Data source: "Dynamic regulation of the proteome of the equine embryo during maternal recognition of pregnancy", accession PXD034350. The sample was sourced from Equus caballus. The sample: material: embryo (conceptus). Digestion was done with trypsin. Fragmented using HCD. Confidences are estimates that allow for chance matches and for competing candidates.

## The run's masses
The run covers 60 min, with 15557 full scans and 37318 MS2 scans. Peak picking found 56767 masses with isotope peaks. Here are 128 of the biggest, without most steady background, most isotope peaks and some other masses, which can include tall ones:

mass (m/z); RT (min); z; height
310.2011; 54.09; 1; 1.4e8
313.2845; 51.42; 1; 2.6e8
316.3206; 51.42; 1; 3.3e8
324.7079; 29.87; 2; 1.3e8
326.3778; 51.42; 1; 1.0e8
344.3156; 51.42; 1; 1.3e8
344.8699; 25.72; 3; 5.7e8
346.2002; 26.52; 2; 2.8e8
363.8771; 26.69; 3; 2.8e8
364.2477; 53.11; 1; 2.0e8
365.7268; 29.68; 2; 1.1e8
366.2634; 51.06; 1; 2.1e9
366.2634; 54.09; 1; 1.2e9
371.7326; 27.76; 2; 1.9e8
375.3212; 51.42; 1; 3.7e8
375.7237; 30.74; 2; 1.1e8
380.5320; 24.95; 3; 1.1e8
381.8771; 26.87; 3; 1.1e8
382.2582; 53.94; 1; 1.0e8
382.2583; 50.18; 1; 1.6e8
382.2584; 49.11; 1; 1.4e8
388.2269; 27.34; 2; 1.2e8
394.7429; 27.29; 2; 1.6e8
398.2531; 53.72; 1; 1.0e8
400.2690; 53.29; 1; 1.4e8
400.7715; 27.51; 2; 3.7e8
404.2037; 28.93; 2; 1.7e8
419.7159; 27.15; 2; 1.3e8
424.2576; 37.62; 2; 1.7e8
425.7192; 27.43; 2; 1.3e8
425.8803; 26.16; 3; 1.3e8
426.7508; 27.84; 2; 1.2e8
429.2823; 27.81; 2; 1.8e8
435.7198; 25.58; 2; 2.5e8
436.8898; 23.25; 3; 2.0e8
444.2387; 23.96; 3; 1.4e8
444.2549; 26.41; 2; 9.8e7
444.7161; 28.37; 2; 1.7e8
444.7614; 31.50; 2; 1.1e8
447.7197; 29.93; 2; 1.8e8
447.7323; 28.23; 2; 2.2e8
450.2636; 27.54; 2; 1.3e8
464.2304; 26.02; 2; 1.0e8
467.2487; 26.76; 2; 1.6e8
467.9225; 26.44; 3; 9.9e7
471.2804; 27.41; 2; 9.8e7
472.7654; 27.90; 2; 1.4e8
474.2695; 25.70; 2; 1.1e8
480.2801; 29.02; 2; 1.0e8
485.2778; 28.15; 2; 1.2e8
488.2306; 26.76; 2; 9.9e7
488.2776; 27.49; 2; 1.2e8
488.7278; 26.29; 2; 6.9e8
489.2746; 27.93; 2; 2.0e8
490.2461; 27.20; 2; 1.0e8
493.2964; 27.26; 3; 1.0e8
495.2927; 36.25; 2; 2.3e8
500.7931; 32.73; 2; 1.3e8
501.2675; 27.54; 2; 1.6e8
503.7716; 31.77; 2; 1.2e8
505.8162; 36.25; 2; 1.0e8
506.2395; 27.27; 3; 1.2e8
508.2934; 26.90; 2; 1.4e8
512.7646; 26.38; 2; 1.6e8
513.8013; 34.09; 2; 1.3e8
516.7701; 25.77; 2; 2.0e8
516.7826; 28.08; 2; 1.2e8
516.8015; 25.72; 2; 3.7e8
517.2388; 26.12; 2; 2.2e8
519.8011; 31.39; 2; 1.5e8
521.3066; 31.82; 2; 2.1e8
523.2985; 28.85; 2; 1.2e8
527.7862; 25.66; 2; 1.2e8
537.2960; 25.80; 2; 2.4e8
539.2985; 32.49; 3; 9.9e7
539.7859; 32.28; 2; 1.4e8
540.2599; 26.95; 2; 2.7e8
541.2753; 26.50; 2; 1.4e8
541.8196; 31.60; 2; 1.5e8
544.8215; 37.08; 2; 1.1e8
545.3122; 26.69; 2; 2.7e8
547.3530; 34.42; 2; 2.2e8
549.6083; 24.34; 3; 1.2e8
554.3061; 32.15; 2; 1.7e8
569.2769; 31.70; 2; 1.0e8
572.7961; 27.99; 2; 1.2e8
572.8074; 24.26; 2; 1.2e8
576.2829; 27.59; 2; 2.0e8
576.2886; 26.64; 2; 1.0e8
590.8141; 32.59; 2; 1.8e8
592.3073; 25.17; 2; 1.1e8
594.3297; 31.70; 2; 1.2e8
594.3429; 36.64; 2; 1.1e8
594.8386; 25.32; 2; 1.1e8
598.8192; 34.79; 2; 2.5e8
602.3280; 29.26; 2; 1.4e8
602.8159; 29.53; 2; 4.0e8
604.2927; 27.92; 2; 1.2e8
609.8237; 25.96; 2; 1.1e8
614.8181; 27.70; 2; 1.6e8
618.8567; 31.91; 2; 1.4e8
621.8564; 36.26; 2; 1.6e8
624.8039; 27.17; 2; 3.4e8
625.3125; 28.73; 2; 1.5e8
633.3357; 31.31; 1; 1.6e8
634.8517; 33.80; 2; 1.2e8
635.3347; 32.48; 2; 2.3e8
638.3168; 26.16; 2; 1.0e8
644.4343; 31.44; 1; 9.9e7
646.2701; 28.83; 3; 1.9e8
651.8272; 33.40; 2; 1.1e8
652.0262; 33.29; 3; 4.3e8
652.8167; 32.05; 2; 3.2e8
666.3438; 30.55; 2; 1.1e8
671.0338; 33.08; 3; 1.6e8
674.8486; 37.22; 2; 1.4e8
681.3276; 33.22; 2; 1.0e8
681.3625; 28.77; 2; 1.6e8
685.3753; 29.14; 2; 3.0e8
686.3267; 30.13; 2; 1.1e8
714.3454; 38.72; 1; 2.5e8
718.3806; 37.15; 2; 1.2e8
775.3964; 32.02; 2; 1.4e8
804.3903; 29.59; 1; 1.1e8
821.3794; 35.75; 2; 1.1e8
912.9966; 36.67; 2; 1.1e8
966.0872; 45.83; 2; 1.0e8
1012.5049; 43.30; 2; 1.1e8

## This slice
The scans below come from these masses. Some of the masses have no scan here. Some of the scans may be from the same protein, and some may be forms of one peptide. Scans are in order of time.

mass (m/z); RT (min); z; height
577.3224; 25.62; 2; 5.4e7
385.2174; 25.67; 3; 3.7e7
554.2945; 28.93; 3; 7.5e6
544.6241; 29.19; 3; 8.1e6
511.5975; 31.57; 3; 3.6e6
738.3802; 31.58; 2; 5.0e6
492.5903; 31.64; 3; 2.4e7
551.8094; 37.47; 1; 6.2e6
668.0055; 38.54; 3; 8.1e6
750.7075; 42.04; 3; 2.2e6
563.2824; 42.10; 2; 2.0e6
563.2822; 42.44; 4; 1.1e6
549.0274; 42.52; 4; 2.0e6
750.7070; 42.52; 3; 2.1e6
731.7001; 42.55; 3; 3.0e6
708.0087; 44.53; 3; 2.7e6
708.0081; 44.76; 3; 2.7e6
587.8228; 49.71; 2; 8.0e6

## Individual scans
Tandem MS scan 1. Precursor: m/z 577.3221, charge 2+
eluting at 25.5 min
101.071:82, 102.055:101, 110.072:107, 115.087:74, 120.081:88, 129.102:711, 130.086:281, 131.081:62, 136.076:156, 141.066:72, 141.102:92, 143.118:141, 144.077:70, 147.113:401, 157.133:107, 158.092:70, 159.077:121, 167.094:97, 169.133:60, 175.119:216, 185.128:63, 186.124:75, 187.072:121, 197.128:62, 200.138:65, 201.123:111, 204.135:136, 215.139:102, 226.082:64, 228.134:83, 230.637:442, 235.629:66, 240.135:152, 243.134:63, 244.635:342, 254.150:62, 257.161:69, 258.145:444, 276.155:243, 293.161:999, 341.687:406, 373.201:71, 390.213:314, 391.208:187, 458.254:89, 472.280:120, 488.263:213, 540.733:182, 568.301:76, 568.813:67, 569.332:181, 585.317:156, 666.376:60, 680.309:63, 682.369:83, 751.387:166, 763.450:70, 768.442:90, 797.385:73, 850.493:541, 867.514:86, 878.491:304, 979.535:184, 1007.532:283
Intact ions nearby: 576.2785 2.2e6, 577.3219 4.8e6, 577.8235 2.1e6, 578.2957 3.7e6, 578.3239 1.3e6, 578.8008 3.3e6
Sequence: RFSPPPPVEK (prob. 99%)
Annotation: imm(E) (102.055), imm(F) (120.081), y1-18 (129.102), y1-17 (130.086), y1 (147.113), internal PV-28 (169.133), internal PV (197.128), y2-18 (258.145), y2 (276.155), b5(2+) (293.161), b6(2+) (341.687), b3-18 (373.201), b7(2+) (390.213), b3 (391.208), y4 (472.280), b4 (488.263), prec-17(2+) (568.813), y5 (569.332), b5 (585.317), y6 (666.376), b6 (682.369), a8 (850.493), b8 (878.491), y9-18 (979.535), b9 (1007.532)

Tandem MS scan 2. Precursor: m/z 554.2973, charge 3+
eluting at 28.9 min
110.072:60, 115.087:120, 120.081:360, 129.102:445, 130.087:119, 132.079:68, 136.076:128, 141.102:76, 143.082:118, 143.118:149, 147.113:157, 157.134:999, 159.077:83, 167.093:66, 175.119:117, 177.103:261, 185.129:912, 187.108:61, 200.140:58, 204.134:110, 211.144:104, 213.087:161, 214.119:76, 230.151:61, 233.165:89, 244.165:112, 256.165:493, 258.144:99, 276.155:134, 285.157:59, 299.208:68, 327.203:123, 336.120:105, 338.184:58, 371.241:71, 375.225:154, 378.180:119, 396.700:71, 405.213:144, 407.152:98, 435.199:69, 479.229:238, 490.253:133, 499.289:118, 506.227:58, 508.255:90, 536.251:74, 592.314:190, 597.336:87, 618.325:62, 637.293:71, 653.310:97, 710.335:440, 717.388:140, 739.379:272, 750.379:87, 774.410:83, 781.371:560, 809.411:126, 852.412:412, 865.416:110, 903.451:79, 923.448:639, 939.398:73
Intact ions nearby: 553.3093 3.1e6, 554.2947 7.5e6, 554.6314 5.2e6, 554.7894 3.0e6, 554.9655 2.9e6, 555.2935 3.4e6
Sequence: KGK(+57.02)PEPDIFLTC(+57.02)AK (prob. 40%); else (+57.02)-KGKPEPDIFLTC(+57.02)AK (prob. 15%); else K(+57.02)GKPEPDIFLTC(+57.02)AK (prob. 10%); else KGKPE(+57.02)PDIFLTC(+57.02)AK (prob. 10%)
The site of the modification is ambiguous.
Annotation, taking the likeliest candidate: imm(F) (120.081), y1-18 (129.102), y1-17 (130.087), y1 (147.113), y2-18 (200.140), b3 (371.241), y3 (378.180), b7-17(2+) (396.700), b7(2+) (405.213), y4 (479.229), y5 (592.314), b5 (597.336), y6 (739.379), b7 (809.411)

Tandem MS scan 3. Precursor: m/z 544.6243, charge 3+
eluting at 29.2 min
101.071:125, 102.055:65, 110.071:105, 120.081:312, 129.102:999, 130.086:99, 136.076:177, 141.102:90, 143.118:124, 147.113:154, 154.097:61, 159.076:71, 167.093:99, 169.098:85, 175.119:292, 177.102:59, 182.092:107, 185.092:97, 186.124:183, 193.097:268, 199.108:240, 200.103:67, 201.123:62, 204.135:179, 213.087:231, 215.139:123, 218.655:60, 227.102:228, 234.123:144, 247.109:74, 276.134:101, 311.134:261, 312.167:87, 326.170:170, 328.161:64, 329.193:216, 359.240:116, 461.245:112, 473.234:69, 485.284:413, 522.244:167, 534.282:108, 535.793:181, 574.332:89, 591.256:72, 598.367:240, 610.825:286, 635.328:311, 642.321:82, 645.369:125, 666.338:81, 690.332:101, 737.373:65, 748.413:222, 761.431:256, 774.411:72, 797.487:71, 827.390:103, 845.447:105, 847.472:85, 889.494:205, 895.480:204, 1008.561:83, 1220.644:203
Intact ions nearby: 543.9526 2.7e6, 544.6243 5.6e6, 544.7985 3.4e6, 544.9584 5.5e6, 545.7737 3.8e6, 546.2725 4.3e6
Sequence: GKPEPDIFLTC(+57.02)AKR (prob. 99%)
Annotation: imm(E) (102.055), imm(F) (120.081), b2-17 (169.098), y1 (175.119), b2 (186.124), internal PDI (326.170), y4 (534.282), y10(2+) (610.825), y5 (635.328), y11-18(2+) (666.338), y6 (748.413), y7 (895.480), y8 (1008.561), y10 (1220.644)

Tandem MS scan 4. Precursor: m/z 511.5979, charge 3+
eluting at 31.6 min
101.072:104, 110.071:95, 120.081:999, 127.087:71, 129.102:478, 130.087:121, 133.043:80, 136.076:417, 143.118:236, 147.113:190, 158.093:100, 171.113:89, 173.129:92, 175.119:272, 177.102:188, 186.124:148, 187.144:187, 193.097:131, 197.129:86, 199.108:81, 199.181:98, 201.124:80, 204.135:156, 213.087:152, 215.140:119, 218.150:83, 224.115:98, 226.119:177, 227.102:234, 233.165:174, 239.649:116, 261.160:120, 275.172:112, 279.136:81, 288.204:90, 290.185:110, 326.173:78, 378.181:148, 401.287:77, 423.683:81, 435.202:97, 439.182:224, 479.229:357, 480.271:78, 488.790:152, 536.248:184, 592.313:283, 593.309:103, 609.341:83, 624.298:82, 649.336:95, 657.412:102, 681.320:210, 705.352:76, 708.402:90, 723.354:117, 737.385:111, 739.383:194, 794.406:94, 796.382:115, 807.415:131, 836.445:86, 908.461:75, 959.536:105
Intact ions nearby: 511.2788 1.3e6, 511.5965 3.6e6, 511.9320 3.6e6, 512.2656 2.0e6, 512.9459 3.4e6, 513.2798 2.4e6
Sequence: GKPEPD(+57.02)IFLTC(+57.02)AK (prob. 30%); else GKPE(+57.02)PDIFLTC(+57.02)AK (prob. 25%); else (+57.02)-GKPEPDIFLTC(+57.02)AK (prob. 20%)
The site of the modification is ambiguous.
Annotation, taking the likeliest candidate: imm(F) (120.081), y1-18 (129.102), y1-17 (130.087), imm(C(cam)) (133.043), y1 (147.113), b2 (186.124), y2-17 (201.124), y2 (218.150), y3 (378.181), y4 (479.229), y5 (592.313), b6 (681.320), y6 (739.383), b7 (794.406)

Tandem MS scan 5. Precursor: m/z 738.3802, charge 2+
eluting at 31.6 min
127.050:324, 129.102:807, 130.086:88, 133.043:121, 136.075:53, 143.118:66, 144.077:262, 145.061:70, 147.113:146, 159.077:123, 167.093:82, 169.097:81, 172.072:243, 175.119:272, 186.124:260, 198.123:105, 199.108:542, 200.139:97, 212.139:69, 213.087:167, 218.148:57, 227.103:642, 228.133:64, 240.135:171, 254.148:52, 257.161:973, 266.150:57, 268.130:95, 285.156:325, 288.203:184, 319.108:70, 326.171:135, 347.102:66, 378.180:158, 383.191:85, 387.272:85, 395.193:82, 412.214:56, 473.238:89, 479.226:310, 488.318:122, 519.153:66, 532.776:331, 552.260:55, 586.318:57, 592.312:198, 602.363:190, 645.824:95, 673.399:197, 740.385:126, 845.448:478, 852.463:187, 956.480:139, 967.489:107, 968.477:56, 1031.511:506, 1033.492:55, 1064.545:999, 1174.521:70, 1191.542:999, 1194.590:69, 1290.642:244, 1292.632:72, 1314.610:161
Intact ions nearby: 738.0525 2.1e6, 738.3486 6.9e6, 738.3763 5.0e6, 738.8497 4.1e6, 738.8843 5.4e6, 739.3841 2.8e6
Relative to scan 3, the neutral mass is about 156.11 Da lighter. Shared peaks include scan 3's b2. Moved by the same mass: scan 3's y4 to 378.180 (y3 here), y5 to 479.226 (y4 here), y6 to 592.312 (y5 here), y8 to 852.463 (y7 here), y10 to 1064.545 (y9 here).
Sequence: GKPEPDIFLTC(+57.02)AK (prob. 99%)
Annotation: y1-18 (129.102), y1-17 (130.086), imm(C(cam)) (133.043), y1 (147.113), b2-17 (169.097), b2 (186.124), y2-18 (200.139), y2 (218.148), b3-17 (266.150), internal PDI (326.171), y3 (378.180), b4-17 (395.193), b4 (412.214), internal PDIF (473.238), y4 (479.226), y9(2+) (532.776), y5 (592.312), y11(2+) (645.824), y7 (852.463), y8 (967.489), y9 (1064.545), y11 (1290.642)

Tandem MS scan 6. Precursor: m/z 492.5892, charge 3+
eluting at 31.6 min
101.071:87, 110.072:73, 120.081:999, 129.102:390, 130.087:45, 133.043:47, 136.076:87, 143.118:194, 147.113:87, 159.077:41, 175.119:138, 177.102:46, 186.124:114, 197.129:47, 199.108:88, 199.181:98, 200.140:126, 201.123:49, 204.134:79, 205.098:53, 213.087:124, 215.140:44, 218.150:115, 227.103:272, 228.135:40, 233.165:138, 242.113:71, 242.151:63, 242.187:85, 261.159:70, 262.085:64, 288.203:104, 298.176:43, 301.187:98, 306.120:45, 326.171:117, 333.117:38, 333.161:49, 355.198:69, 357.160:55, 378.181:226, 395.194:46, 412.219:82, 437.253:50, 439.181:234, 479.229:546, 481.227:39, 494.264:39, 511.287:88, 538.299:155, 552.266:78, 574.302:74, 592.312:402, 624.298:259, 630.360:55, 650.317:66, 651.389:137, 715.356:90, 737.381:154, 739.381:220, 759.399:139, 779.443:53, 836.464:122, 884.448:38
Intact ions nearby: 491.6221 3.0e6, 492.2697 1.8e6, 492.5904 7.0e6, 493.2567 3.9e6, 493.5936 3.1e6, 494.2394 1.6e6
The same neutral mass as scan 5, in a different charge state and at about the same time. The peaks in common include scan 5's b2, b4, y1, y2, y3, y4 and y5.
Sequence: GKPEPDIFLTC(+57.02)AK (prob. 99%)
Annotation: imm(F) (120.081), y1-18 (129.102), y1-17 (130.087), imm(C(cam)) (133.043), y1 (147.113), b2 (186.124), internal LT-18 (197.129), internal PE-28 (199.108), y2-18 (200.140), y2-17 (201.123), internal PD (213.087), internal LT (215.140), y2 (218.150), internal PE (227.103), internal IF-28 (233.165), internal IF (261.159), internal TC(+57.02) (262.085), internal PDI (326.171), internal KPE (355.198), y3 (378.181), b4-17 (395.194), b4 (412.219), internal PEPD (439.181), y4 (479.229), internal PEPDI (552.266), y5-18 (574.302), y5 (592.312), b6 (624.298), b7 (737.381), y6 (739.381), b8 (884.448)

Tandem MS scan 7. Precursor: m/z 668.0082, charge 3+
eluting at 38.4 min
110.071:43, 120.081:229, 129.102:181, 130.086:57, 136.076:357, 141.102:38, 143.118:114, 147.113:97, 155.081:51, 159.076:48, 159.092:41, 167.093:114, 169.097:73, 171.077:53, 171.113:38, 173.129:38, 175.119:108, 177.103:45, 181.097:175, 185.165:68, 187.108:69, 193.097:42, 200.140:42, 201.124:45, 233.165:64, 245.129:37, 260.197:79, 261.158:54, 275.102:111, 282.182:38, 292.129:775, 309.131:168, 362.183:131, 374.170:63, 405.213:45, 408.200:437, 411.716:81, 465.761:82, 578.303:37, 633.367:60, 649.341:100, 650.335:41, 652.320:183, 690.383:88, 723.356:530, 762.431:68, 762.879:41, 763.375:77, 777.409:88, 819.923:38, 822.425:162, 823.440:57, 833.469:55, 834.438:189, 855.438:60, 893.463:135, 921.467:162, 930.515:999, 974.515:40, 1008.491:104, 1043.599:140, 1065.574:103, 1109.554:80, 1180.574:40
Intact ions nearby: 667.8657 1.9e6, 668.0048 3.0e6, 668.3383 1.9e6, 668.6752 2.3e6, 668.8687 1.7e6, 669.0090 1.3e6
Sequence: (+57.02)-HNVPFAVATSSGSGPFELK (prob. 50%); else H(+57.02)NVPFAVATSSGSGPFELK (prob. 25%)
The site of the modification is ambiguous.
Annotation, taking the likeliest candidate: imm(H) (110.071), imm(F) (120.081), y1-18 (129.102), y1-17 (130.086), internal AV-28 (143.118), y1 (147.113), internal GP (155.081), a1 (167.093), internal AV (171.113), internal PF (245.129), y2 (260.197), b2 (309.131), b6(2+) (362.183), internal PFE (374.170), b3 (408.200), b7(2+) (411.716), y5 (633.367), b5 (652.320), y6 (690.383), b6 (723.356), y7 (777.409), b7 (822.425), y8 (834.438), b8 (893.463), y9 (921.467), y10 (1008.491), y11 (1109.554), y12 (1180.574)

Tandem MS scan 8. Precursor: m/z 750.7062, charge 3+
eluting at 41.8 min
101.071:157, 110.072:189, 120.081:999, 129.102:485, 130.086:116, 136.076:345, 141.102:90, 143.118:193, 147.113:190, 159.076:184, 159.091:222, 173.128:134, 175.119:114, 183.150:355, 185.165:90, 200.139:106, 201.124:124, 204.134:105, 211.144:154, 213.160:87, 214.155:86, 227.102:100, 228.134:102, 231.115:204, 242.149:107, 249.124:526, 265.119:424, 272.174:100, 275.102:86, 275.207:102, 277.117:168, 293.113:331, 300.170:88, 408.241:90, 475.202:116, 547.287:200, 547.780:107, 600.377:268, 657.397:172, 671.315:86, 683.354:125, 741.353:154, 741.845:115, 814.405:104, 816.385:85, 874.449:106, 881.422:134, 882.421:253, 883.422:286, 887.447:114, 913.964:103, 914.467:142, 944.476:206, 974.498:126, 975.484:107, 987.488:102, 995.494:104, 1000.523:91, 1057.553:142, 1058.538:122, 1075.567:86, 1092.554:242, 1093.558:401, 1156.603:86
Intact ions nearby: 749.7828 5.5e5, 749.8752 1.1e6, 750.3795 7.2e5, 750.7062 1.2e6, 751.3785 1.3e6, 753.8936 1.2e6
Sequence: EFFSLFDHAVLGDDPE(+57.02)VKK (prob. 25%); else EFFSLFDHAVLGD(+57.02)DPEVKK (prob. 25%); else EFFSLFDHAVLGDD(+57.02)PEVKK (prob. 20%)
The site of the modification is ambiguous.
Annotation, taking the likeliest candidate: imm(H) (110.072), imm(F) (120.081), y1-18 (129.102), y1-17 (130.086), y1 (147.113), a2 (249.124), y2 (275.207), b2 (277.117), y5 (657.397), y7 (887.447), y16(2+) (913.964), y16(2+) 13C (914.467), y8 (944.476), y17(2+) (987.488), y9 (1057.553), y10 (1156.603)

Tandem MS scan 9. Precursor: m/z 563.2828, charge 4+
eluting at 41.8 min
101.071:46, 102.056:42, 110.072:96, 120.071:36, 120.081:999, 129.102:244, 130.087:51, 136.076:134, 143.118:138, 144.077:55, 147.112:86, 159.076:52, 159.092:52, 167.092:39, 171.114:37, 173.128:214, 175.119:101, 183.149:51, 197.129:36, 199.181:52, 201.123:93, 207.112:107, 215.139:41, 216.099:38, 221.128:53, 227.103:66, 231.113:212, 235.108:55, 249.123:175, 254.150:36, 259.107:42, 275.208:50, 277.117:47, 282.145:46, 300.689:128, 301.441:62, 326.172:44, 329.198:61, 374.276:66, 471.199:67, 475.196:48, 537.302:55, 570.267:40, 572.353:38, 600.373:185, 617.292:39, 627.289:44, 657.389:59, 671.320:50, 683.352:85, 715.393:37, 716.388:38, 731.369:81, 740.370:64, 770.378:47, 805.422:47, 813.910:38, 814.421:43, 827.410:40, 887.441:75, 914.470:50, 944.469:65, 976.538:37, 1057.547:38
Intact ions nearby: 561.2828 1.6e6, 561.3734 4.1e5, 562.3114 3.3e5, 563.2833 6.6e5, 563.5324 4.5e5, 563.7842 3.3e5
Sequence: EFFSLFDHAVLGD(+57.02)DPEVKK (prob. 60%); else EFFSLFDHAVLGDD(+57.02)PEVKK (prob. 10%)
The site of the modification is ambiguous.
Annotation, taking the likeliest candidate: a1 (102.056), imm(H) (110.072), imm(F) (120.081), y1-18 (129.102), y1-17 (130.087), internal AV-28 (143.118), y1 (147.112), internal AV (171.114), internal SL-28 (173.128), internal SL (201.123), internal FS-28 (207.112), internal PE (227.103), internal FS (235.108), a2 (249.123), b2-18 (259.107), y2 (275.208), b2 (277.117), y5(2+) (300.689), internal PEV (326.172), y3 (374.276), internal FDHA (471.199), y5 (600.373), y6 (715.393), y13-18(2+) (731.369), y13(2+) (740.370), y14(2+) (813.910), y7 (887.441), y8 (944.469), y9 (1057.547)

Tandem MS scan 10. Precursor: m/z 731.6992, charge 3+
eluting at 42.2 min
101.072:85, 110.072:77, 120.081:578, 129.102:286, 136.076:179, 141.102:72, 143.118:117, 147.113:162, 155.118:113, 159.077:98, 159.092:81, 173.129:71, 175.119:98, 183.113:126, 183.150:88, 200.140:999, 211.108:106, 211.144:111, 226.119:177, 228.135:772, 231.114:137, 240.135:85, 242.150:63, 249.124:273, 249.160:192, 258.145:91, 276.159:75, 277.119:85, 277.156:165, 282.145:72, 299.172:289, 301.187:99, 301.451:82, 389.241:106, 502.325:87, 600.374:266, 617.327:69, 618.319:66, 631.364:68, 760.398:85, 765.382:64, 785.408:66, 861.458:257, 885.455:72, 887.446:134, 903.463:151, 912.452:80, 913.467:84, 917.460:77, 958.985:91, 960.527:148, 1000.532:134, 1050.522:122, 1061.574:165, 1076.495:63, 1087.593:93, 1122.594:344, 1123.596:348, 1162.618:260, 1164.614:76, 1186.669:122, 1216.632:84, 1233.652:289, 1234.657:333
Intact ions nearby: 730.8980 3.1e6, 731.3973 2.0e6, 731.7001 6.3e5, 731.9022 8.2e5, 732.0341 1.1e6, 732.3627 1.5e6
Sequence: EFFSLFDHAVLGDDPEVKK (prob. 90%)
Annotation: imm(H) (110.072), imm(F) (120.081), y1-18 (129.102), y1 (147.113), a2 (249.124), b2 (277.119), y5 (600.374), y14(2+) (785.408), y16(2+) (885.455), y8 (887.446), y17(2+) (958.985), y9 (1000.532), b9-18 (1076.495)

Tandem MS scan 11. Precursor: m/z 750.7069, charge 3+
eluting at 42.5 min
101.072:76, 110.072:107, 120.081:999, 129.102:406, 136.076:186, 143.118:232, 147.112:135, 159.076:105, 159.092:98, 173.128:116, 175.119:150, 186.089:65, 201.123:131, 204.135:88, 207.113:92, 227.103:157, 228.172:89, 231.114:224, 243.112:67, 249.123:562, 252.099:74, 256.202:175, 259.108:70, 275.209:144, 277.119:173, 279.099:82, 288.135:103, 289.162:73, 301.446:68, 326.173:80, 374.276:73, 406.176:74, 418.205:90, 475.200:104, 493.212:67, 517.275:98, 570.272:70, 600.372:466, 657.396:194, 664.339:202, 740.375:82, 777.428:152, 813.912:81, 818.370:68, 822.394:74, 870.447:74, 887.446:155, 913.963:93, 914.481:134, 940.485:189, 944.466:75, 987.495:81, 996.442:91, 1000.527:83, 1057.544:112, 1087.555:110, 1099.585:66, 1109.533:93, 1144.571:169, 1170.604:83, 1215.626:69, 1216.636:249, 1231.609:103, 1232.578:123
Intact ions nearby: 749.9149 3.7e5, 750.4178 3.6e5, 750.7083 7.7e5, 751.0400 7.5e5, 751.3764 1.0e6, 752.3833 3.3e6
Sequence: EFFSLFDH(+57.02)AVLGDDPEVKK (prob. 45%); else EFFSLFD(+57.02)HAVLGDDPEVKK (prob. 25%)
The site of the modification is ambiguous.
Annotation, taking the likeliest candidate: imm(H) (110.072), imm(F) (120.081), y1-18 (129.102), y1 (147.112), internal SL-28 (173.128), internal SL (201.123), internal PE (227.103), internal VK (228.172), a2 (249.123), b2-18 (259.108), y2 (275.209), b2 (277.119), internal PEV (326.173), y3 (374.276), b3-18 (406.176), b4-18 (493.212), y5 (600.372), y13(2+) (740.375), y14(2+) (813.912), y15(2+) (870.447), y8 (887.446), y16(2+) (913.963), y17(2+) (987.495), y9 (1000.527), y10 (1099.585), b10-18 (1232.578)

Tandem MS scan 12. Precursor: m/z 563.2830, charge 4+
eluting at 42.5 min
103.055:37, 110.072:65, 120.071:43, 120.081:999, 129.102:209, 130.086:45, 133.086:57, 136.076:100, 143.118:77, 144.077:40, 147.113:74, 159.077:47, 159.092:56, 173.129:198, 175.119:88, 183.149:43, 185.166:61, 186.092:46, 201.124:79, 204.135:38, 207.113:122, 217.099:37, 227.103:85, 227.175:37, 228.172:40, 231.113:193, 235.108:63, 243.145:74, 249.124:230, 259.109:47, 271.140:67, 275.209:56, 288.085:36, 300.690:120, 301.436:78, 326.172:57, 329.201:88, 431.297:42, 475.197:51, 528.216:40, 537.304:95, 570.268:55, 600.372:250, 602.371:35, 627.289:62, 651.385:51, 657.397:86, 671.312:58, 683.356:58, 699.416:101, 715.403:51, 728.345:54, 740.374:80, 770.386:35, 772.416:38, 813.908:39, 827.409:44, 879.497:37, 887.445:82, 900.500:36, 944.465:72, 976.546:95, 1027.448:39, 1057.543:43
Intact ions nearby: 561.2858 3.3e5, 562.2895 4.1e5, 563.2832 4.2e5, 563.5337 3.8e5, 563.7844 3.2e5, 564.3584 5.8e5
Sequence: EFFSLFDHAVLGD(+57.02)DPEVKK (prob. 45%); else EFFSLFDHAVLGDD(+57.02)PEVKK (prob. 25%)
The site of the modification is ambiguous.
Annotation, taking the likeliest candidate: imm(H) (110.072), imm(F) (120.081), y1-18 (129.102), y1-17 (130.086), y1 (147.113), internal SL-28 (173.129), internal SL (201.124), internal FS-28 (207.113), internal FS-18 (217.099), internal PE (227.103), internal VK (228.172), internal FS (235.108), a2 (249.124), b2-18 (259.109), y2 (275.209), internal D(+57.02)D (288.085), y5(2+) (300.690), internal PEV (326.172), y5 (600.372), y6 (715.403), y13(2+) (740.374), y14(2+) (813.908), y7 (887.445), y8 (944.465), y9 (1057.543)

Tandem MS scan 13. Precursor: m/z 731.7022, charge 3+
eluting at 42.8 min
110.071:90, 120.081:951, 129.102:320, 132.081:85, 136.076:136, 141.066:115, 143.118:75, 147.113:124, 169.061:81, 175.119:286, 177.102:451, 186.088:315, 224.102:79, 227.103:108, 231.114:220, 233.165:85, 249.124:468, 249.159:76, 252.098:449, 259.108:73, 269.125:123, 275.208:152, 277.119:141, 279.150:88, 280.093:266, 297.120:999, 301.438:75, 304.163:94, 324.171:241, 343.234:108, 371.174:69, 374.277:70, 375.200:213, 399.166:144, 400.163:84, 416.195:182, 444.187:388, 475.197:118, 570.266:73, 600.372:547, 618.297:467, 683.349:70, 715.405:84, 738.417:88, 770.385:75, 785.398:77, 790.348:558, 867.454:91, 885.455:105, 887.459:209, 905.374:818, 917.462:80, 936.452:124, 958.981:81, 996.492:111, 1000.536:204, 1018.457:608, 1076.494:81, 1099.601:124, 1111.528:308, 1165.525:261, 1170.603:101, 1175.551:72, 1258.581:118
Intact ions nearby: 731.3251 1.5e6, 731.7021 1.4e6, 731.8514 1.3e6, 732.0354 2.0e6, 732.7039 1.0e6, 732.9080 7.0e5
Same precursor as scan 10. The peaks in common include that scan's b2, y1, y5, y8, y9, y14(2+), y16(2+) and y17(2+).
Sequence: EFFSLFDHAVLGDDPEVKK (prob. 99%)
Annotation: imm(H) (110.071), imm(F) (120.081), y1-18 (129.102), y1 (147.113), a2 (249.124), b2-18 (259.108), y2 (275.208), b2 (277.119), y3 (374.277), internal FDH (400.163), y5 (600.372), y6 (715.405), y14(2+) (785.398), y16(2+) (885.455), y8 (887.459), y17(2+) (958.981), y9 (1000.536), b9-18 (1076.494), y10 (1099.601), b10-18 (1175.551)

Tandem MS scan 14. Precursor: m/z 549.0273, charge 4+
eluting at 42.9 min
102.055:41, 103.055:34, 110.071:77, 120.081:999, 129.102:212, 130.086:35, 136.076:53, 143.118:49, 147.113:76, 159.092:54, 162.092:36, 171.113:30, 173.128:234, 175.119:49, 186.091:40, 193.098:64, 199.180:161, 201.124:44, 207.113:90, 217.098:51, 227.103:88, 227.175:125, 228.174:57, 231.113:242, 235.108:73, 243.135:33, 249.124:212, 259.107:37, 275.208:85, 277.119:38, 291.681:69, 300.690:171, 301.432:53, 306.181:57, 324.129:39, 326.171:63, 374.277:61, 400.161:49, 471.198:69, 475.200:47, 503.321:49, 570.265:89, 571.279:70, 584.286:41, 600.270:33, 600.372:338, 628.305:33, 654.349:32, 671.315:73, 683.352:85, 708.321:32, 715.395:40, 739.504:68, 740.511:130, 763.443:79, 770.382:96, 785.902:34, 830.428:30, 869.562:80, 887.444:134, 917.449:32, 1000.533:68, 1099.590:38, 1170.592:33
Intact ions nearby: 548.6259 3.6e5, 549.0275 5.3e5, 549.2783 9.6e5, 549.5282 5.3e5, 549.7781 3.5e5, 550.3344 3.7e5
Same neutral mass as scan 10, at another charge. The peaks in common include that scan's b2, y1, y5, y8 and y9.
Sequence: EFFSLFDHAVLGDDPEVKK (prob. 99%)
Annotation: a1 (102.055), imm(H) (110.071), imm(F) (120.081), y1-18 (129.102), y1-17 (130.086), internal AV-28 (143.118), y1 (147.113), internal AV (171.113), internal SL-28 (173.128), internal SL (201.124), internal FS-28 (207.113), internal FS-18 (217.098), internal PE (227.103), internal FS (235.108), a2 (249.124), b2-18 (259.107), y2 (275.208), b2 (277.119), y5-18(2+) (291.681), y5(2+) (300.690), internal DHA (324.129), internal PEV (326.171), y3 (374.277), internal FDH (400.161), internal FDHA (471.198), y4 (503.321), y5 (600.372), y12(2+) (654.349), y6 (715.395), y7 (830.428), y8 (887.444), y9 (1000.533), y10 (1099.590)

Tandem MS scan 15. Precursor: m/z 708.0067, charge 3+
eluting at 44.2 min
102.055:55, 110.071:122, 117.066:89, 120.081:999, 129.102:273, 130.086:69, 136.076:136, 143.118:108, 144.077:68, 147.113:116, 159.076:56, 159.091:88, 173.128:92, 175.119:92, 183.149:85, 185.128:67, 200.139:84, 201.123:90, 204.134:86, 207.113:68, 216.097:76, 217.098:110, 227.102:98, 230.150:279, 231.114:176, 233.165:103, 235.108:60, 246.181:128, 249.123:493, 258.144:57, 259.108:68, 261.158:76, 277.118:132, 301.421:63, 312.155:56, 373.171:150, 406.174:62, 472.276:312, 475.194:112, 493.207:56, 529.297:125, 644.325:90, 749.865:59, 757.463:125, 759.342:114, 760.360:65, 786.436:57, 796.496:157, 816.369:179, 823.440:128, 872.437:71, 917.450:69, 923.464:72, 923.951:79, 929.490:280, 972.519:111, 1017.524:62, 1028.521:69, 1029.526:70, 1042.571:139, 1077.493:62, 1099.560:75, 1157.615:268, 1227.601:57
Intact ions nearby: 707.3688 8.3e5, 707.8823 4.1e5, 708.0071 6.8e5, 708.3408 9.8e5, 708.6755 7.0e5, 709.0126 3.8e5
Sequence: EFFSLFDHAVLGDD(+57.02)PEVK (prob. 35%); else EFFSLFDHAVLGDDPE(+57.02)VK (prob. 35%)
The site of the modification is ambiguous.
Annotation, taking the likeliest candidate: a1 (102.055), imm(H) (110.071), imm(F) (120.081), y1-18 (129.102), y1-17 (130.086), y1 (147.113), internal SL-28 (173.128), internal SL (201.123), internal FS-28 (207.113), internal FS-18 (217.098), internal PE (227.102), internal LF-28 (233.165), internal FS (235.108), y2 (246.181), a2 (249.123), b2-18 (259.108), internal LF (261.158), b2 (277.118), b3-18 (406.174), y4 (472.276), b4-18 (493.207), y5 (644.325), y13(2+) (749.865), y6 (759.342), y7 (816.369), y16(2+) (923.464), y9 (1028.521), y9 13C (1029.526), y10 (1099.560)

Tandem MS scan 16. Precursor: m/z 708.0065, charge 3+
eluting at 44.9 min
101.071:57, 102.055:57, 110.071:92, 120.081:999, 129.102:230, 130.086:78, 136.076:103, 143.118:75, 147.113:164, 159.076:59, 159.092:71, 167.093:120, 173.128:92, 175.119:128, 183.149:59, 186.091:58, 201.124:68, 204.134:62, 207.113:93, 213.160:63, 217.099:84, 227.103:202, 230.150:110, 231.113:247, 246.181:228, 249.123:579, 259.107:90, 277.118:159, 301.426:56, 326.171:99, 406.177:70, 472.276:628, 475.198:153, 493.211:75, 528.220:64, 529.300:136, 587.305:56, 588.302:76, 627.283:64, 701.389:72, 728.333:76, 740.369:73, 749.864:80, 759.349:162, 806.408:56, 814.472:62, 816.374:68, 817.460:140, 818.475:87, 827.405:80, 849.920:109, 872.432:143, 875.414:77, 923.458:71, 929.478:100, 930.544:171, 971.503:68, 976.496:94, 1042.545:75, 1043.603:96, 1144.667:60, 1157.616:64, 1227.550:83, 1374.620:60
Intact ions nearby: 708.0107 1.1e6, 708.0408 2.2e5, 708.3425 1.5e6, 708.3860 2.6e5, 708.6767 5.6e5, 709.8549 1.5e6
Sequence: EFFSLFDH(+57.02)AVLGDDPEVK (prob. 45%); else EFFSLFD(+57.02)HAVLGDDPEVK (prob. 25%)
The site of the modification is ambiguous.
Annotation, taking the likeliest candidate: a1 (102.055), imm(H) (110.071), imm(F) (120.081), y1-18 (129.102), y1-17 (130.086), y1 (147.113), internal SL-28 (173.128), internal SL (201.124), internal VL (213.160), internal PE (227.103), y2 (246.181), a2 (249.123), b2-18 (259.107), b2 (277.118), internal PEV (326.171), b3-18 (406.177), y4 (472.276), b4-18 (493.211), internal FDH(+57.02)A (528.220), y5 (587.305), y13(2+) (749.864), y7 (759.349), y14(2+) (806.408), y15(2+) (849.920), y8 (872.432), y16(2+) (923.458), y9 (971.503), y10 (1042.545)

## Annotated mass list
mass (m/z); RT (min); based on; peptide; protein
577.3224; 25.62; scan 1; RFSPPPPVEK; PUDP
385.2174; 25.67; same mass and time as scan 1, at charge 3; RFSPPPPVEK; PUDP
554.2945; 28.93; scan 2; KGK(+57.02)PEPDIFLTC(+57.02)AK (only a guess); PUDP, if the peptide is right
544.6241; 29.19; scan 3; GKPEPDIFLTC(+57.02)AKR; PUDP
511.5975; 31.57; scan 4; GKPEPD(+57.02)IFLTC(+57.02)AK (only a guess); PUDP, if the peptide is right
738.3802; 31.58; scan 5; GKPEPDIFLTC(+57.02)AK; PUDP
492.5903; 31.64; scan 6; GKPEPDIFLTC(+57.02)AK; PUDP
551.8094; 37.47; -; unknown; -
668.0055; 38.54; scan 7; (+57.02)-HNVPFAVATSSGSGPFELK (uncertain); PUDP, if the peptide is right
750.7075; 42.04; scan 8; EFFSLFDHAVLGDDPE(+57.02)VKK (only a guess); PUDP, if the peptide is right
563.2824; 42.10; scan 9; EFFSLFDHAVLGD(+57.02)DPEVKK (uncertain); PUDP, if the peptide is right
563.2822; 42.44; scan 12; EFFSLFDHAVLGD(+57.02)DPEVKK (only a guess); PUDP, if the peptide is right
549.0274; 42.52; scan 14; EFFSLFDHAVLGDDPEVKK; PUDP
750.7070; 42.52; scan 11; EFFSLFDH(+57.02)AVLGDDPEVKK (only a guess); PUDP, if the peptide is right
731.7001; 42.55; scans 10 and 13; EFFSLFDHAVLGDDPEVKK; PUDP
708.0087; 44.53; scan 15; EFFSLFDHAVLGDD(+57.02)PEVK (only a guess); PUDP, if the peptide is right
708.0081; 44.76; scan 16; EFFSLFDH(+57.02)AVLGDDPEVK (only a guess); PUDP, if the peptide is right
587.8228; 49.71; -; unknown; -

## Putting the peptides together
- Scans 1, 3, 5, 6, 10, 13 and 14: 4 peptides of Pseudouridine-5'-phosphatase (PUDP, A0A3Q2IC83). These scans cover residues 132-173 of its 231 residues. Scans 2, 4, 7, 8, 9, 11, 12, 15 and 16 may belong here too.